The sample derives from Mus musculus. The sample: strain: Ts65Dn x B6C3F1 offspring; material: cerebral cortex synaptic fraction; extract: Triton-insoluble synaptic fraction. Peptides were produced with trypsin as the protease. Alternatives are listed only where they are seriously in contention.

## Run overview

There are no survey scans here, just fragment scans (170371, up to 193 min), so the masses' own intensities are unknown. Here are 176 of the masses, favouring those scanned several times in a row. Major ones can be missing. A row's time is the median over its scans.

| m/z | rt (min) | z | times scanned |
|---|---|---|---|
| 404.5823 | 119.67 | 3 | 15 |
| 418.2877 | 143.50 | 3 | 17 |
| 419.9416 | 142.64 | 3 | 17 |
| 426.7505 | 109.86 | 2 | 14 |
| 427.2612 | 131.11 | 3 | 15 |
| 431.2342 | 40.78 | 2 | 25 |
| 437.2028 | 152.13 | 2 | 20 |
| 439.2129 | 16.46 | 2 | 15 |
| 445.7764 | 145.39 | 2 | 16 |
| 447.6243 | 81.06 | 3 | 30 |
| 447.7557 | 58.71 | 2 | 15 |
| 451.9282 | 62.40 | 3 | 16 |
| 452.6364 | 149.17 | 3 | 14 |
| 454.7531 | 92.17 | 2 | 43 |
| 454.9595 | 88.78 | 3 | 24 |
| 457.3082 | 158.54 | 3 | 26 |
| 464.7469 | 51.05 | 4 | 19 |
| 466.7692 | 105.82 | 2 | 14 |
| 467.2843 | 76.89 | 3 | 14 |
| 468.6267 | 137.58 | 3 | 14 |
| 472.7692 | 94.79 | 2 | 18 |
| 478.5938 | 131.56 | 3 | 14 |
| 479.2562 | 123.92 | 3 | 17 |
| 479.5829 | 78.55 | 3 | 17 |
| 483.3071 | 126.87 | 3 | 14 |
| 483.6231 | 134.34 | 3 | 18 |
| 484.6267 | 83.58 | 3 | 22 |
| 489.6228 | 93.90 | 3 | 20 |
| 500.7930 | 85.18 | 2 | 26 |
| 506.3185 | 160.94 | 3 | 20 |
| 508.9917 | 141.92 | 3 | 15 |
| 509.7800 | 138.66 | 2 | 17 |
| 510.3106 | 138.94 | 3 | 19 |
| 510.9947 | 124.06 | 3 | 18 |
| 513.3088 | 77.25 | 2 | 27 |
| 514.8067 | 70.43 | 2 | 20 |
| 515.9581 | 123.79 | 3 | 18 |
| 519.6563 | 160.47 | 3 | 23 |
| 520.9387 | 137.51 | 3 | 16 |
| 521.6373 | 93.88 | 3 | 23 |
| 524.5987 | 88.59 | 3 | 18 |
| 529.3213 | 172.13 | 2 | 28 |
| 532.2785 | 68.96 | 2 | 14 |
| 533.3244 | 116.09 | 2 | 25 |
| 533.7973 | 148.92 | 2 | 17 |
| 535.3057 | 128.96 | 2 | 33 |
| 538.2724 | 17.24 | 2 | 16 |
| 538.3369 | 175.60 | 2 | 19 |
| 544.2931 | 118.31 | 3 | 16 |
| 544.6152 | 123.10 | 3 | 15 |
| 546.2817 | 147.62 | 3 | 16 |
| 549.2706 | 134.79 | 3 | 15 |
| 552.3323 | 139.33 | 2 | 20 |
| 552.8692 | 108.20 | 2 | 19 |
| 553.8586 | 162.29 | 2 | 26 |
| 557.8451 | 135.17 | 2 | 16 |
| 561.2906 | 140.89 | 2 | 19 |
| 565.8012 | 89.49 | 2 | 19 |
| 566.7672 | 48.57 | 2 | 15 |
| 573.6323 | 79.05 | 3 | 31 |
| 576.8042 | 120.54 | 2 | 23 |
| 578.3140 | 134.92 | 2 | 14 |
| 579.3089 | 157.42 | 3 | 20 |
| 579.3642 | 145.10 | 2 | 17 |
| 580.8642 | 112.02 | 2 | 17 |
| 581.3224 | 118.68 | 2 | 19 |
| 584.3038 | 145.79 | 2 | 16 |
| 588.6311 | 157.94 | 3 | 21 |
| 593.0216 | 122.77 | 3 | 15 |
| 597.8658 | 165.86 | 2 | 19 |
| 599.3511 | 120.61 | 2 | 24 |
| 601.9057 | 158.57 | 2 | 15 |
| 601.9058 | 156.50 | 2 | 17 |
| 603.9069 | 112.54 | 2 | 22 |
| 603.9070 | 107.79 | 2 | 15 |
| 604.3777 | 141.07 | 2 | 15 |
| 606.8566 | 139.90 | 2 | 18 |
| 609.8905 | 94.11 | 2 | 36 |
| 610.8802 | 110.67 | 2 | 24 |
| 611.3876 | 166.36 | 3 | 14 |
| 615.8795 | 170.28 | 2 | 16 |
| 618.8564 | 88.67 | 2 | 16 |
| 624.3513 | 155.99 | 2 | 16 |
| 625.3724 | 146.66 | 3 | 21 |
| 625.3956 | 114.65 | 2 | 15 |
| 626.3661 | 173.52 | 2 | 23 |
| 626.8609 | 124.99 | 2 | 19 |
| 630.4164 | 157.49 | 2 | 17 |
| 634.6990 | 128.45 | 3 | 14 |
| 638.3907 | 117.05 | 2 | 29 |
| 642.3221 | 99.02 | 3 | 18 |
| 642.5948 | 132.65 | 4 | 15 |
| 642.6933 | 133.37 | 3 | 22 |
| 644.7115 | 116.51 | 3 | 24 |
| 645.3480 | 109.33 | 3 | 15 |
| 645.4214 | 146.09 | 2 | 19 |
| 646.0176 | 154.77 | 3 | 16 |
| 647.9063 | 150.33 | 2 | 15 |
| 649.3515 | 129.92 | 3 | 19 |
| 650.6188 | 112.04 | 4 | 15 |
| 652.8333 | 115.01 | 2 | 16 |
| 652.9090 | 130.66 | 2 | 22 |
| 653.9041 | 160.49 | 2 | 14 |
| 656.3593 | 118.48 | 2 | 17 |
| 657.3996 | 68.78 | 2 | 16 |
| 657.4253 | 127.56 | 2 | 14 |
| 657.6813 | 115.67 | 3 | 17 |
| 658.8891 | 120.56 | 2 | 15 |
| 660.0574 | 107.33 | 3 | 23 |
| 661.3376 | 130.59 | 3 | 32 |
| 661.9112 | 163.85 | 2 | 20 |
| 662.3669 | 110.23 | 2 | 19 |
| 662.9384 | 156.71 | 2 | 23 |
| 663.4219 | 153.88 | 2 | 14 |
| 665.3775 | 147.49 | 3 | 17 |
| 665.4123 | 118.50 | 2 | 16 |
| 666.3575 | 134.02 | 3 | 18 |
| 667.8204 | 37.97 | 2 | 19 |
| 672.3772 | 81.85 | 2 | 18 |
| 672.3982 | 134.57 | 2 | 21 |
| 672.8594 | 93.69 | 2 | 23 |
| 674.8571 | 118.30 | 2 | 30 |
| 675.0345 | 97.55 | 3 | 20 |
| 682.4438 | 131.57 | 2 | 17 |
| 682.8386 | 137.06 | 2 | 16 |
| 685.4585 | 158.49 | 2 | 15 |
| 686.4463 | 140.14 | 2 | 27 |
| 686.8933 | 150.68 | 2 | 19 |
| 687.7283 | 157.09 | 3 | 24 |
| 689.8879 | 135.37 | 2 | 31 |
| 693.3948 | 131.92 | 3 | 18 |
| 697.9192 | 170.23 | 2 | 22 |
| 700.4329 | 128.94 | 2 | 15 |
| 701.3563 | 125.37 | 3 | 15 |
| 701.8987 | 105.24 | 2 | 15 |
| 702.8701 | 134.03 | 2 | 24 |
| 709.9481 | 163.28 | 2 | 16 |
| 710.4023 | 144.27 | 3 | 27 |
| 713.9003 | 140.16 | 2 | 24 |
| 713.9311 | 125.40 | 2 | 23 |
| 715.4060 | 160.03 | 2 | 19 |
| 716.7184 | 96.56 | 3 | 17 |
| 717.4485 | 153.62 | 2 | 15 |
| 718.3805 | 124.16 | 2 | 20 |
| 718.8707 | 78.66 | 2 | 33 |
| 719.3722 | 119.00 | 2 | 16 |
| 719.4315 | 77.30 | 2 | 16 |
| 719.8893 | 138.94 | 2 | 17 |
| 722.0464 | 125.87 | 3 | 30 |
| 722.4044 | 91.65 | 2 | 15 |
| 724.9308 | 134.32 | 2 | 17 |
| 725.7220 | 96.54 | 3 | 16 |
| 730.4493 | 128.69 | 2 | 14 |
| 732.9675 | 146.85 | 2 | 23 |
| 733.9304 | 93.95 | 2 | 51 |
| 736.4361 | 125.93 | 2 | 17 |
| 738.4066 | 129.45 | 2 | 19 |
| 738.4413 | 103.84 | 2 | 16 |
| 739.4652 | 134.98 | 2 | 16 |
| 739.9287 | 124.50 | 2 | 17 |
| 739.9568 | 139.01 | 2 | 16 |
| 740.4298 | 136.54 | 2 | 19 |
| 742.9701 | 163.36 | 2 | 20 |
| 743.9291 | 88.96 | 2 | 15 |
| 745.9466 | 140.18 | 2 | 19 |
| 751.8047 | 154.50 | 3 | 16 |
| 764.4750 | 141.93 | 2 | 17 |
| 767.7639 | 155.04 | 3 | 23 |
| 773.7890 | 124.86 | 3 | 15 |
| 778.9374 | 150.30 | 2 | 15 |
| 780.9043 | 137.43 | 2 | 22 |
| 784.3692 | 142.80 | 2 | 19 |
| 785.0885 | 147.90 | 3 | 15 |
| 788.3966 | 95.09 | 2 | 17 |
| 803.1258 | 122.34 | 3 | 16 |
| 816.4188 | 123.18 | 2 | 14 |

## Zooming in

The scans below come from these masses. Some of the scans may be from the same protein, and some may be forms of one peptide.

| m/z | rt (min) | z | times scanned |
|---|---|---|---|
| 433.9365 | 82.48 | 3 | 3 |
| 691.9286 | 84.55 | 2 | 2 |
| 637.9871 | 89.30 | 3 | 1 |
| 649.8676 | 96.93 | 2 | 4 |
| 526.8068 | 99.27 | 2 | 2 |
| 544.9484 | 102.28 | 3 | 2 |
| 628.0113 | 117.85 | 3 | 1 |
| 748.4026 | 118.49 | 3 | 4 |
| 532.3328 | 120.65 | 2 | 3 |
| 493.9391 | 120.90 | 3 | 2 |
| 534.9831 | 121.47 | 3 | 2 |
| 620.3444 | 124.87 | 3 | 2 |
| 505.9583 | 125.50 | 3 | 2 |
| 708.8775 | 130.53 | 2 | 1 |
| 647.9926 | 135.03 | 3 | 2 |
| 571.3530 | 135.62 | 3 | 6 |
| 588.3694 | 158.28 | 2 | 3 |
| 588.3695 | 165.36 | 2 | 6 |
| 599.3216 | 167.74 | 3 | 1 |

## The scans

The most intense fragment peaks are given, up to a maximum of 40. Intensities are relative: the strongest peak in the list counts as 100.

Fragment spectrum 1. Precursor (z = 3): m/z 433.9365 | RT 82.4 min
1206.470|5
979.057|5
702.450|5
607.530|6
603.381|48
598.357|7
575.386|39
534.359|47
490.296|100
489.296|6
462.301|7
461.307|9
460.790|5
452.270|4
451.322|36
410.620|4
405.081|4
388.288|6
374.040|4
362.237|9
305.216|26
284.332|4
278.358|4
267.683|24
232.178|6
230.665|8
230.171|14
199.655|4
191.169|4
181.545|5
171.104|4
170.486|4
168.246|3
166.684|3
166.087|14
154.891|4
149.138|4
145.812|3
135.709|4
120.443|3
Identified fragments:
451.322,y1 +K[TMTpro]
598.357,y2 +M[Oxidation]
362.237,b1 +[TMTpro]-G
490.296,b3 +AG
603.381,b4 +L
702.450,b5 +V
534.359,y2-CH4SO
462.301,a3
575.386,a4
305.216,cleaved tag
Putative peptide: [TMTpro]-GAGLVM[Oxidation]K[TMTpro], 98%
Source protein: DnaJ heat shock protein family (Hsp40) member C13 (Dnajc13, D4AFX7)

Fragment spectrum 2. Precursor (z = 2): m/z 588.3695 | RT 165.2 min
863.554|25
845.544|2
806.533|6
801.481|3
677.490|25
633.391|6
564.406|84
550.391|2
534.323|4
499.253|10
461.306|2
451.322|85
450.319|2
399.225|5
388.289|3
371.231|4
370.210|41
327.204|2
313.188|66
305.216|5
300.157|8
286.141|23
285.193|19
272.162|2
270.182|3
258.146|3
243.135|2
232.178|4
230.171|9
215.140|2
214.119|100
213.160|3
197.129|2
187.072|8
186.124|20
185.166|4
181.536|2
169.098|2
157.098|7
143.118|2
Identified fragments:
451.322,y1 +K[TMTpro]
564.406,y2 +L
677.490,y3 +I
499.253,b4
370.210,a3
197.129,TI-H2O internal
215.140,TI internal
305.216,cleaved tag
Putative peptide: [Acetyl]-INQTILK[TMTpro], 30%; alternatively anything else, 70%
Source protein: Olfactory receptor (Or10x1, F8VQB1), if the peptide is right

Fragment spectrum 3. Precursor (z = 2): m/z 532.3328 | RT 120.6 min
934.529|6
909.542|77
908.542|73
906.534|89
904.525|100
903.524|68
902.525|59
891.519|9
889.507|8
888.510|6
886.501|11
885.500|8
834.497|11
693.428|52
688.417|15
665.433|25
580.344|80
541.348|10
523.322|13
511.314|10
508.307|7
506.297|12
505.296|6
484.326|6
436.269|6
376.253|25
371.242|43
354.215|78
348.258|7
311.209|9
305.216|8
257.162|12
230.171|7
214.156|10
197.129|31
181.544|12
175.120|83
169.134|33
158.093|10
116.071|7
Identified fragments:
175.120,y1 +R
371.242,y3 +PV
484.326,y4 +I
541.348,y5 +G
688.417,y6 +F
376.253,b1 +[TMTpro]-A
523.322,b2 +F
580.344,b3 +G
693.428,b4 +I
158.093,y1-NH3
257.162,y2-NH3
354.215,y3-NH3
348.258,a1
665.433,a4
305.216,cleaved tag
Putative peptide: [TMTpro]-AFGIPVR, 98%
Source protein: Cyclin-dependent kinase 5 (Cdk5, P49615)

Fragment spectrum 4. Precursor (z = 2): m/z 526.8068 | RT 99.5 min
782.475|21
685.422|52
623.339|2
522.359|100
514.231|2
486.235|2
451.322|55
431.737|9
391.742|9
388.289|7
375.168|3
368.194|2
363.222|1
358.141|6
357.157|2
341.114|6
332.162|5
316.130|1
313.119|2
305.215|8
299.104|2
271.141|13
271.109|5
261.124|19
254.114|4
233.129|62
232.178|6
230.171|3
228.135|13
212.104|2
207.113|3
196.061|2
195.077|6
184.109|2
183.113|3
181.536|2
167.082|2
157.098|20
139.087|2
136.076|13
Identified fragments: none made
Putative peptide: no reliable match

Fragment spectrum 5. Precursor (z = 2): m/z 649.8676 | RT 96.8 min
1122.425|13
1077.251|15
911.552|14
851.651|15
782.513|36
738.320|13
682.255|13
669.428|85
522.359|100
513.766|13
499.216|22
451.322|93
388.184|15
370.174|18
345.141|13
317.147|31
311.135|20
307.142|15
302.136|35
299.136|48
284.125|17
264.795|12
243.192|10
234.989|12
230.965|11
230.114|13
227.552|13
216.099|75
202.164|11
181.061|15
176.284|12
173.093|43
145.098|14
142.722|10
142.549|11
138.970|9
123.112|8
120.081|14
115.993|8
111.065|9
Identified fragments:
451.322,y1 +K[TMTpro]
522.359,y2 +A
669.428,y3 +F
782.513,y4 +L
911.552,y5 +E
216.099,b2 +SQ
317.147,b3 +T
388.184,b4 +A
299.136,b3-H2O
370.174,b4-H2O
499.216,b5-H2O
145.098,TA-CO internal
173.093,TA internal
230.114,QT internal
284.125,TAE-H2O internal
302.136,TAE internal
120.081,imm. F
Putative peptide: SQTAELFAK[TMTpro], 99%
Source protein: DnaJ heat shock protein family (Hsp40) member C13 (Dnajc13, D4AFX7)

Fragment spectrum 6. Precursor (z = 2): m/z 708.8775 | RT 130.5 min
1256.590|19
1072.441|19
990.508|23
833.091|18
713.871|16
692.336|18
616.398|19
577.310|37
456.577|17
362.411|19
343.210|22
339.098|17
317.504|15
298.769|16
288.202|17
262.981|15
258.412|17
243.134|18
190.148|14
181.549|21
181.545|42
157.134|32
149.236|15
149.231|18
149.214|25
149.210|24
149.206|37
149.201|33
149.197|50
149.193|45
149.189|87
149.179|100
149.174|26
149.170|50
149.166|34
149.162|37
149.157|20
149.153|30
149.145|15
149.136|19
Identified fragments:
343.210,y3 +PAR
692.336,y6 +M[Oxidation]TT
Putative peptide: [TMTpro]-YVSAM[Oxidation]TTPAR, 60%; alternatively anything else, 40%
Source protein: Pro-neuregulin-1, membrane-bound isoform (Nrg1, Q6DR98), if the peptide is right

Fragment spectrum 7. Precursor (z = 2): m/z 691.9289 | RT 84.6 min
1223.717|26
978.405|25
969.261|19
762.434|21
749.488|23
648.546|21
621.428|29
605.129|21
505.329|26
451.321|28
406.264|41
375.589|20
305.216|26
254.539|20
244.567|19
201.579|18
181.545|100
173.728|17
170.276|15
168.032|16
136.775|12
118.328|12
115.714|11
Identified fragments:
451.321,y1 +K[TMTpro]
621.428,y3 +GL
749.488,y5 +GA
406.264,b1 +[TMTpro]-T
505.329,b2 +V
762.434,b5 +EGA
305.216,cleaved tag
Putative peptide: [TMTpro]-TVEGAGLK[TMTpro], 75%; alternatively anything else, 25%
Source protein: Protein FAM171A2 (Fam171a2, A2A699), if the peptide is right

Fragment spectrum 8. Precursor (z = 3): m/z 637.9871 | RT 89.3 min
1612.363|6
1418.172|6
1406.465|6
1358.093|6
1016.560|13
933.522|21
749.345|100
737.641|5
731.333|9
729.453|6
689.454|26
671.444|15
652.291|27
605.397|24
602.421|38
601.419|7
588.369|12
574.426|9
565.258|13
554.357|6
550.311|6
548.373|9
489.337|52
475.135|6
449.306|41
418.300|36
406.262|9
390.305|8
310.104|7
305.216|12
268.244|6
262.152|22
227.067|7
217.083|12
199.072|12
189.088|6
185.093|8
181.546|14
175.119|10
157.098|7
Identified fragments:
175.119,y1 +R
262.152,y2 +S
565.258,y5 +SSE
652.291,y6 +S
749.345,y7 +P
418.300,b1 +[TMTpro]-L
489.337,b2 +A
602.421,b3 +L
689.454,b4 +S
933.522,b6 +ED
731.333,y7-H2O
671.444,b4-H2O
1016.560,b7-H2O
390.305,a1
574.426,a3
157.098,PS-CO internal
185.093,PS internal
189.088,SE-CO internal
199.072,SE-H2O internal
217.083,SE internal
305.216,cleaved tag
Putative peptide: [TMTpro]-LALSEDTEPSSSESR, 99%
Source protein: Protein FAM171A2 (Fam171a2, A2A699)

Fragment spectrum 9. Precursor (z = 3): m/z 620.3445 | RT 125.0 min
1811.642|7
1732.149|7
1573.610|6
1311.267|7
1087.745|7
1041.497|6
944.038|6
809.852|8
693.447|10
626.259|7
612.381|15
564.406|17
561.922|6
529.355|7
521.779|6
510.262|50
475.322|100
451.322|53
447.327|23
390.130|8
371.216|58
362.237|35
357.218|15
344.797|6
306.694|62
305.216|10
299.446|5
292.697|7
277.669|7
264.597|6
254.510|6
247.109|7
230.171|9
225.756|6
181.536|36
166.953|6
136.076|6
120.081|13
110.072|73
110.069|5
Identified fragments:
451.322,y1 +K[TMTpro]
564.406,y2 +I
693.447,y3 +E
362.237,b1 +[TMTpro]-G
475.322,b2 +I
612.381,b3 +H
306.694,b3++
371.216,b4++ +E
510.262,b6++ +YD
447.327,a2
110.072,imm. H
120.081,imm. F
136.076,imm. Y
305.216,cleaved tag
Putative peptide: [TMTpro]-GIHEYDFEIK[TMTpro], 99%
Source protein: Guanine nucleotide-binding protein subunit alpha-13 (Gna13, P27601)

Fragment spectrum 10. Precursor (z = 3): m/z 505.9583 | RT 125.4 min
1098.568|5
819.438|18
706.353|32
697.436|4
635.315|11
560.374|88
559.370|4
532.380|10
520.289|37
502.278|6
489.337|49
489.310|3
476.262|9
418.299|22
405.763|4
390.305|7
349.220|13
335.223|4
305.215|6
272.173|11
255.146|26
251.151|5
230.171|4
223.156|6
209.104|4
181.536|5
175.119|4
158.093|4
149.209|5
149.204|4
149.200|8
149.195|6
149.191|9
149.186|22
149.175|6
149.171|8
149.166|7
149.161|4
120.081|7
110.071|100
Identified fragments:
175.119,y1 +R
272.173,y2 +P
520.289,y4 +FT
635.315,y5 +D
706.353,y6 +A
819.438,y7 +L
1098.568,y10 +AAH
418.299,b1 +[TMTpro]-I
489.337,b2 +A
560.374,b3 +A
697.436,b4 +H
349.220,b4++
405.763,b5++ +L
158.093,y1-NH3
255.146,y2-NH3
502.278,y4-H2O
390.305,a1
532.380,a3
209.104,AH internal
223.156,HL-CO internal
251.151,HL internal
110.071,imm. H
120.081,imm. F
305.215,cleaved tag
Putative peptide: [TMTpro]-IAAHLADFTPR, 99%
Source protein: DnaJ heat shock protein family (Hsp40) member C13 (Dnajc13, D4AFX7)

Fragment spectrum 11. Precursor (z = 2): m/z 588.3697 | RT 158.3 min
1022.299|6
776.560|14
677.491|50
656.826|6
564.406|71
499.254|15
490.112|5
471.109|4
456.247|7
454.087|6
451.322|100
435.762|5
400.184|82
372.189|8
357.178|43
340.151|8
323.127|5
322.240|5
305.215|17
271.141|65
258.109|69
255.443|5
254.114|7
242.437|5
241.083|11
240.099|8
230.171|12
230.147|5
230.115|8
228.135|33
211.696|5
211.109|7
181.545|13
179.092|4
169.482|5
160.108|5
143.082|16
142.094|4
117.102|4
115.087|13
Identified fragments:
451.322,y1 +K[TMTpro]
564.406,y2 +L
677.491,y3 +I
499.254,b4
305.215,cleaved tag
Putative peptide: [Acetyl]-INQTILK[TMTpro], 35%; alternatively anything else, 65%
Source protein: Olfactory receptor (Or10x1, F8VQB1), if the peptide is right

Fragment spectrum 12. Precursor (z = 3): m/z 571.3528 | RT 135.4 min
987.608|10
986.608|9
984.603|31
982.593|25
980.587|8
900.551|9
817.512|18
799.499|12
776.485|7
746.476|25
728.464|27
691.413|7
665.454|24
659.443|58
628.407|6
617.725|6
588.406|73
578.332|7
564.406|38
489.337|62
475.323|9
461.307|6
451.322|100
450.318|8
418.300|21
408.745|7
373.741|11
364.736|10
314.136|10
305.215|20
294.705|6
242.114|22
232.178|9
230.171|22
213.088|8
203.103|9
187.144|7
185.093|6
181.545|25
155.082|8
Identified fragments:
451.322,y1 +K[TMTpro]
564.406,y2 +L
665.454,y3 +T
418.300,b1 +[TMTpro]-L
489.337,b2 +A
588.406,b3 +V
659.443,b4 +A
746.476,b5 +S
817.512,b6 +A
776.485,y4-H2O
728.464,b5-H2O
799.499,b6-H2O
900.551,b7-H2O
305.215,cleaved tag
Putative peptide: [TMTpro]-LAVASATETLK[TMTpro], 99%
Source protein: DnaJ heat shock protein family (Hsp40) member C13 (Dnajc13, D4AFX7)

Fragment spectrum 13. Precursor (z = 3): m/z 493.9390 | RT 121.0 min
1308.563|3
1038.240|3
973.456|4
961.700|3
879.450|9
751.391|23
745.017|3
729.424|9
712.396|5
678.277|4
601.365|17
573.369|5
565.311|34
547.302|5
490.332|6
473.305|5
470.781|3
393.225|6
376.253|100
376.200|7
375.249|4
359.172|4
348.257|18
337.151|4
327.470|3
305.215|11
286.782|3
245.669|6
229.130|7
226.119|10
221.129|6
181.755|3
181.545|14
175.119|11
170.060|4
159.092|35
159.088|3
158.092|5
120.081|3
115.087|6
Identified fragments:
175.119,y1 +R
393.225,y3 +FA
565.311,y5 +AT
751.391,y6 +W
376.200,y6++
879.450,y7 +Q
376.253,b1 +[TMTpro]-A
473.305,b2 +P
601.365,b3 +Q
729.424,b4 +Q
158.092,y1-NH3
229.130,y2-NH3
547.302,y5-H2O
712.396,b4-NH3
348.257,a1
573.369,a3
226.119,PQ internal
359.172,WAT internal
120.081,imm. F
159.092,imm. W
305.215,cleaved tag
Putative peptide: [TMTpro]-APQQWATFAR, 99%
Source protein: Large ribosomal subunit protein uL13m (Mrpl13, Q9D1P0)

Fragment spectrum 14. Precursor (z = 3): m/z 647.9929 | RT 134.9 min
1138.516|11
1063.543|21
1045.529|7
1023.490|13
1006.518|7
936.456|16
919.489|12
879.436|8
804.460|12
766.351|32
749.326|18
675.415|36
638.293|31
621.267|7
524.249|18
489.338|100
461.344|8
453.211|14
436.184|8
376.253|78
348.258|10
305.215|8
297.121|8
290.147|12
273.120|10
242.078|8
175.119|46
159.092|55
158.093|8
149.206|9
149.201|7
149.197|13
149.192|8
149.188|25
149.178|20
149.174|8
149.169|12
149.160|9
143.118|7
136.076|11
Identified fragments:
175.119,y1 +R
290.147,y2 +D
453.211,y3 +Y
524.249,y4 +A
638.293,y5 +N
766.351,y6 +Q
879.436,y7 +I
936.456,y8 +G
1023.490,y9 +S
1138.516,y10 +D
376.253,b1 +[TMTpro]-A
489.338,b2 +L
675.415,b3 +W
804.460,b4 +E
919.489,b5 +D
1006.518,b6 +S
1063.543,b7 +G
158.093,y1-NH3
273.120,y2-NH3
436.184,y3-NH3
621.267,y5-NH3
749.326,y6-NH3
1045.529,b7-H2O
348.258,a1
461.344,a2
136.076,imm. Y
159.092,imm. W
305.215,cleaved tag
Putative peptide: [TMTpro]-ALWEDSGIQNAYDR, 99%
Source protein: Guanine nucleotide-binding protein subunit alpha-13 (Gna13, P27601)

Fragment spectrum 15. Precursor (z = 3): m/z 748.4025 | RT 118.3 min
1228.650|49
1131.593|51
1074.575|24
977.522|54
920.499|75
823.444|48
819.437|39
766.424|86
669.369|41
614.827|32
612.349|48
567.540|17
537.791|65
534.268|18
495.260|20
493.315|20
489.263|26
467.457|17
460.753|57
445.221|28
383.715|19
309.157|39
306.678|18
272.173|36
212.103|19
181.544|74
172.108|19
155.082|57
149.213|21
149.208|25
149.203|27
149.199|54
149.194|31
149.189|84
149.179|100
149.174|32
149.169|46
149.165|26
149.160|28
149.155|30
Identified fragments:
920.499,b14++
669.369,y11-NH3++
819.437,y14-NH3++
Putative peptide: [TMTpro]-EGPEGNDIRRTNVPDIR as its M+1 isotope, 20%; alternatively [TMTpro]-M[Oxidation]NTVLDSSLRSRGGSWR as its M+1 isotope, 10%; alternatively anything else, 70%

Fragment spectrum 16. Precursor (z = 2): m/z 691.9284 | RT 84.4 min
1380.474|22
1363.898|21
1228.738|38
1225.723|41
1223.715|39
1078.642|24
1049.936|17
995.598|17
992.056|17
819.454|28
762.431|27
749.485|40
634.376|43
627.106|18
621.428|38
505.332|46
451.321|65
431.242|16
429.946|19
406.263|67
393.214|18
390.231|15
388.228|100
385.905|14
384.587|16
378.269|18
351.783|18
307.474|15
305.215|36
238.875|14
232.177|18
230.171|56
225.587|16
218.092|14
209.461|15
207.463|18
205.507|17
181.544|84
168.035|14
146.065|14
Identified fragments:
451.321,y1 +K[TMTpro]
621.428,y3 +GL
749.485,y5 +GA
406.263,b1 +[TMTpro]-T
505.332,b2 +V
634.376,b3 +E
762.431,b5 +GA
819.454,b6 +G
378.269,a1
305.215,cleaved tag
Putative peptide: [TMTpro]-TVEGAGLK[TMTpro], 80%; alternatively anything else, 20%
Source protein: Protein FAM171A2 (Fam171a2, A2A699), if the peptide is right

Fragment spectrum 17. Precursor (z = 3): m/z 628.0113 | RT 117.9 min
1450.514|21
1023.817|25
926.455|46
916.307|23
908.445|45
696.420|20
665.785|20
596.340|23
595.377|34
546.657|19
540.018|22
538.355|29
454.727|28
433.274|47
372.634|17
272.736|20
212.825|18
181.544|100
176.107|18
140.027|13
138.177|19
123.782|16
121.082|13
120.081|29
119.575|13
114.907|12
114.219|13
Identified fragments:
538.355,y2 +SK[TMTpro]
595.377,y3 +G
696.420,y4 +T
433.274,b1 +[TMTpro]-Q
596.340,b2 +Y
926.455,b5 +ENS
908.445,b5-H2O
120.081,imm. F
Putative peptide: [TMTpro]-QYENSIFTGSK[TMTpro], 95%
Source protein: Large ribosomal subunit protein mL65 (Mrps30, Q9D0G0)

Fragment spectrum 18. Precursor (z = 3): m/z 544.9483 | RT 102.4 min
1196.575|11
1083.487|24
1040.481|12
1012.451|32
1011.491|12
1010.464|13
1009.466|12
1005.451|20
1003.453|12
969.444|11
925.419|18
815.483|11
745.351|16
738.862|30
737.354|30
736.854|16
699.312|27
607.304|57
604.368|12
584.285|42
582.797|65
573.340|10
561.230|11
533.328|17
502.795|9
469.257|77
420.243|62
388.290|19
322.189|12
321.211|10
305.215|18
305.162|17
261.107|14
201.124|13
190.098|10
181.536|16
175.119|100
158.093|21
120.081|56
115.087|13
Identified fragments:
175.119,y1 +R
322.189,y2 +F
469.257,y3 +F
584.285,y4 +D
699.312,y5 +D
607.304,y10++
420.243,b1 +[TMTpro]-D
533.328,b2 +L
604.368,b3 +A
582.797,b8++
158.093,y1-NH3
305.162,y2-NH3
925.419,y7-NH3
1012.451,y8-NH3
1083.487,y9-NH3
1196.575,y10-NH3
120.081,imm. F
305.215,cleaved tag
Putative peptide: [TMTpro]-DLASSRDDFFR, 99%
Source protein: Protein FAM171A2 (Fam171a2, A2A699)

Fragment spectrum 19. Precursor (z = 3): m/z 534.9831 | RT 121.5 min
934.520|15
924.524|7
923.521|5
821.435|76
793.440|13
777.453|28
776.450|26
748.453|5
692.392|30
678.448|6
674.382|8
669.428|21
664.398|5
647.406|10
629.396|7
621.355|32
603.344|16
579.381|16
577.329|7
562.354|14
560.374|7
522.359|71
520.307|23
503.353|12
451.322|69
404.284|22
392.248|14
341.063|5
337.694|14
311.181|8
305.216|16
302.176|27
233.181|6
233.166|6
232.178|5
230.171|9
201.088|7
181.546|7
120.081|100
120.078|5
Against scan 5, the neutral mass is about 304.21 Da heavier. Shared peaks include that scan's y1, y2 and y3. Shifted by that mass: that scan's b2 to 520.307, b3 to 621.355, b4 to 692.392.
Identified fragments:
451.322,y1 +K[TMTpro]
522.359,y2 +A
669.428,y3 +F
392.248,b1 +[TMTpro]-S
520.307,b2 +Q
621.355,b3 +T
692.392,b4 +A
821.435,b5 +E
934.520,b6 +L
603.344,b3-H2O
674.382,b4-H2O
664.398,a4
793.440,a5
201.088,AE internal
120.081,imm. F
305.216,cleaved tag
Putative peptide: [TMTpro]-SQTAELFAK[TMTpro], 99%
Source protein: DnaJ heat shock protein family (Hsp40) member C13 (Dnajc13, D4AFX7)

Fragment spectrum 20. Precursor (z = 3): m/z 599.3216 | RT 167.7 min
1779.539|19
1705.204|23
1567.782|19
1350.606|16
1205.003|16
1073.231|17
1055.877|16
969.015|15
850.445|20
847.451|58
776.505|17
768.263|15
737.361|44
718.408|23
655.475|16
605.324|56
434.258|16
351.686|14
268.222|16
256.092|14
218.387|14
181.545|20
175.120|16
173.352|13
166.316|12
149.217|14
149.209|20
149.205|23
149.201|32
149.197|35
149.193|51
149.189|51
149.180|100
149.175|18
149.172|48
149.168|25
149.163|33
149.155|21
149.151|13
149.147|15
Identified fragments:
175.120,y1 +R
737.361,y6
850.445,y7 +L
434.258,b1 +[TMTpro]-E
605.324,b3 +NG
718.408,b4 +L
847.451,b5 +E
Putative peptide: [TMTpro]-ENGLEVLQEAFSR, 95%
Source protein: DnaJ heat shock protein family (Hsp40) member C13 (Dnajc13, D4AFX7)

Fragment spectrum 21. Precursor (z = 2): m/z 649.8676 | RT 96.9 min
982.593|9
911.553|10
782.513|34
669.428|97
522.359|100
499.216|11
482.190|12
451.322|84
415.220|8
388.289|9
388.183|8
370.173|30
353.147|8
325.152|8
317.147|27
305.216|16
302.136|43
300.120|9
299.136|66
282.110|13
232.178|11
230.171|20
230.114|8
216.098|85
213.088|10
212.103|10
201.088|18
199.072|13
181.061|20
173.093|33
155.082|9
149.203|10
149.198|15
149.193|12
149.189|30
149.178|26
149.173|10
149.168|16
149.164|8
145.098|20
Same precursor as scan 5 and at about the same time. Shared peaks include that scan's b2, b3, b4, y1, y2, y3, y4 and y5.
Identified fragments:
451.322,y1 +K[TMTpro]
522.359,y2 +A
669.428,y3 +F
782.513,y4 +L
911.553,y5 +E
982.593,y6 +A
216.098,b2 +SQ
317.147,b3 +T
388.183,b4 +A
199.072,b2-NH3
299.136,b3-H2O
300.120,b3-NH3
370.173,b4-H2O
499.216,b5-H2O
145.098,TA-CO internal
155.082,TA-H2O internal
173.093,TA internal
201.088,AE internal
212.103,QT-H2O internal
230.114,QT internal
302.136,TAE internal
415.220,TAEL internal
305.216,cleaved tag
Putative peptide: SQTAELFAK[TMTpro], 99%
Source protein: DnaJ heat shock protein family (Hsp40) member C13 (Dnajc13, D4AFX7)

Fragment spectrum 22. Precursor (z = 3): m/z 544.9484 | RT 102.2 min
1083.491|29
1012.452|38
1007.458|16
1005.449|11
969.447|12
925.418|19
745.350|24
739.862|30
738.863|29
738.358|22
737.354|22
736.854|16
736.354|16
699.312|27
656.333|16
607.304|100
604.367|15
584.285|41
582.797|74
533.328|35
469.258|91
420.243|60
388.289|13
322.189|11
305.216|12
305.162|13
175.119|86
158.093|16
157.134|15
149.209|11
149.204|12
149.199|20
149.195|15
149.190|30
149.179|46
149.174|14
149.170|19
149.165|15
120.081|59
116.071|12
The same precursor as scan 18 and at about the same time. Shared peaks include that scan's b3, b8++, y1, y2, y3, y4, y5 and y10++.
Identified fragments:
175.119,y1 +R
322.189,y2 +F
469.258,y3 +F
584.285,y4 +D
699.312,y5 +D
607.304,y10++
420.243,b1 +[TMTpro]-D
533.328,b2 +L
604.367,b3 +A
582.797,b8++
656.333,b9++ +F
158.093,y1-NH3
305.162,y2-NH3
925.418,y7-NH3
1012.452,y8-NH3
1083.491,y9-NH3
120.081,imm. F
305.216,cleaved tag
Putative peptide: [TMTpro]-DLASSRDDFFR, 99%
Source protein: Protein FAM171A2 (Fam171a2, A2A699)

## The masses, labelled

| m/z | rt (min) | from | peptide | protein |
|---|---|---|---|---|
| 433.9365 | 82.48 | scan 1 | [TMTpro]-GAGLVM[Oxidation]K[TMTpro] | Dnajc13 |
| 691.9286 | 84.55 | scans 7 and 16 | [TMTpro]-TVEGAGLK[TMTpro] (uncertain) | Fam171a2, if the peptide is right |
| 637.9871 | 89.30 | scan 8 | [TMTpro]-LALSEDTEPSSSESR | Fam171a2 |
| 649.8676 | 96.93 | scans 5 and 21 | SQTAELFAK[TMTpro] | Dnajc13 |
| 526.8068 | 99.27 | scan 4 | unassigned | - |
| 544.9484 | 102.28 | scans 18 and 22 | [TMTpro]-DLASSRDDFFR | Fam171a2 |
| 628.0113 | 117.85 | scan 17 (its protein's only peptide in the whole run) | [TMTpro]-QYENSIFTGSK[TMTpro] | Mrps30 (rests on one peptide) |
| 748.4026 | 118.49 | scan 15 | [TMTpro]-EGPEGNDIRRTNVPDIR as its M+1 isotope (only a guess) | - |
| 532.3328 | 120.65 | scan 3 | [TMTpro]-AFGIPVR | Cdk5 |
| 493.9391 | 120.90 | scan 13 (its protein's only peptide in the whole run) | [TMTpro]-APQQWATFAR | Mrpl13 (rests on one peptide) |
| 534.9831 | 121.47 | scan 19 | [TMTpro]-SQTAELFAK[TMTpro] | Dnajc13 |
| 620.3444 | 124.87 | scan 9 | [TMTpro]-GIHEYDFEIK[TMTpro] | Gna13 |
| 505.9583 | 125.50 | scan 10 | [TMTpro]-IAAHLADFTPR | Dnajc13 |
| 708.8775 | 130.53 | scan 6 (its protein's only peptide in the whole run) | [TMTpro]-YVSAM[Oxidation]TTPAR (uncertain) | Nrg1, if the peptide is right (rests on one peptide) |
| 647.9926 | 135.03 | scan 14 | [TMTpro]-ALWEDSGIQNAYDR | Gna13 |
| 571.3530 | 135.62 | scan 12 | [TMTpro]-LAVASATETLK[TMTpro] | Dnajc13 |
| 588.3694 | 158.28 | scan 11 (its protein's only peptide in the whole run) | [Acetyl]-INQTILK[TMTpro] (only a guess) | Or10x1, if the peptide is right (rests on one peptide) |
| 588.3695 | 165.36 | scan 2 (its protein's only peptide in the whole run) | [Acetyl]-INQTILK[TMTpro] (only a guess) | Or10x1, if the peptide is right (rests on one peptide) |
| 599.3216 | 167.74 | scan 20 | [TMTpro]-ENGLEVLQEAFSR | Dnajc13 |

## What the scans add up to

- Scans 1, 5, 10, 12, 19, 20 and 21: 5 peptides of DnaJ heat shock protein family (Hsp40) member C13 (Dnajc13, D4AFX7). These scans cover residues 580-586, 1220-1230, 1448-1460, 1626-1636 and 1878-1886 of its 2248 residues.
- Scans 8, 18 and 22: 2 peptides of Protein FAM171A2 (Fam171a2, A2A699). These scans cover residues 406-416 and 720-734 of its 822 residues. Scans 7 and 16 may belong here too.
- Scans 9 and 14: 2 peptides of Guanine nucleotide-binding protein subunit alpha-13 (Gna13, P27601). These scans cover residues 151-164 and 205-214 of its 377 residues.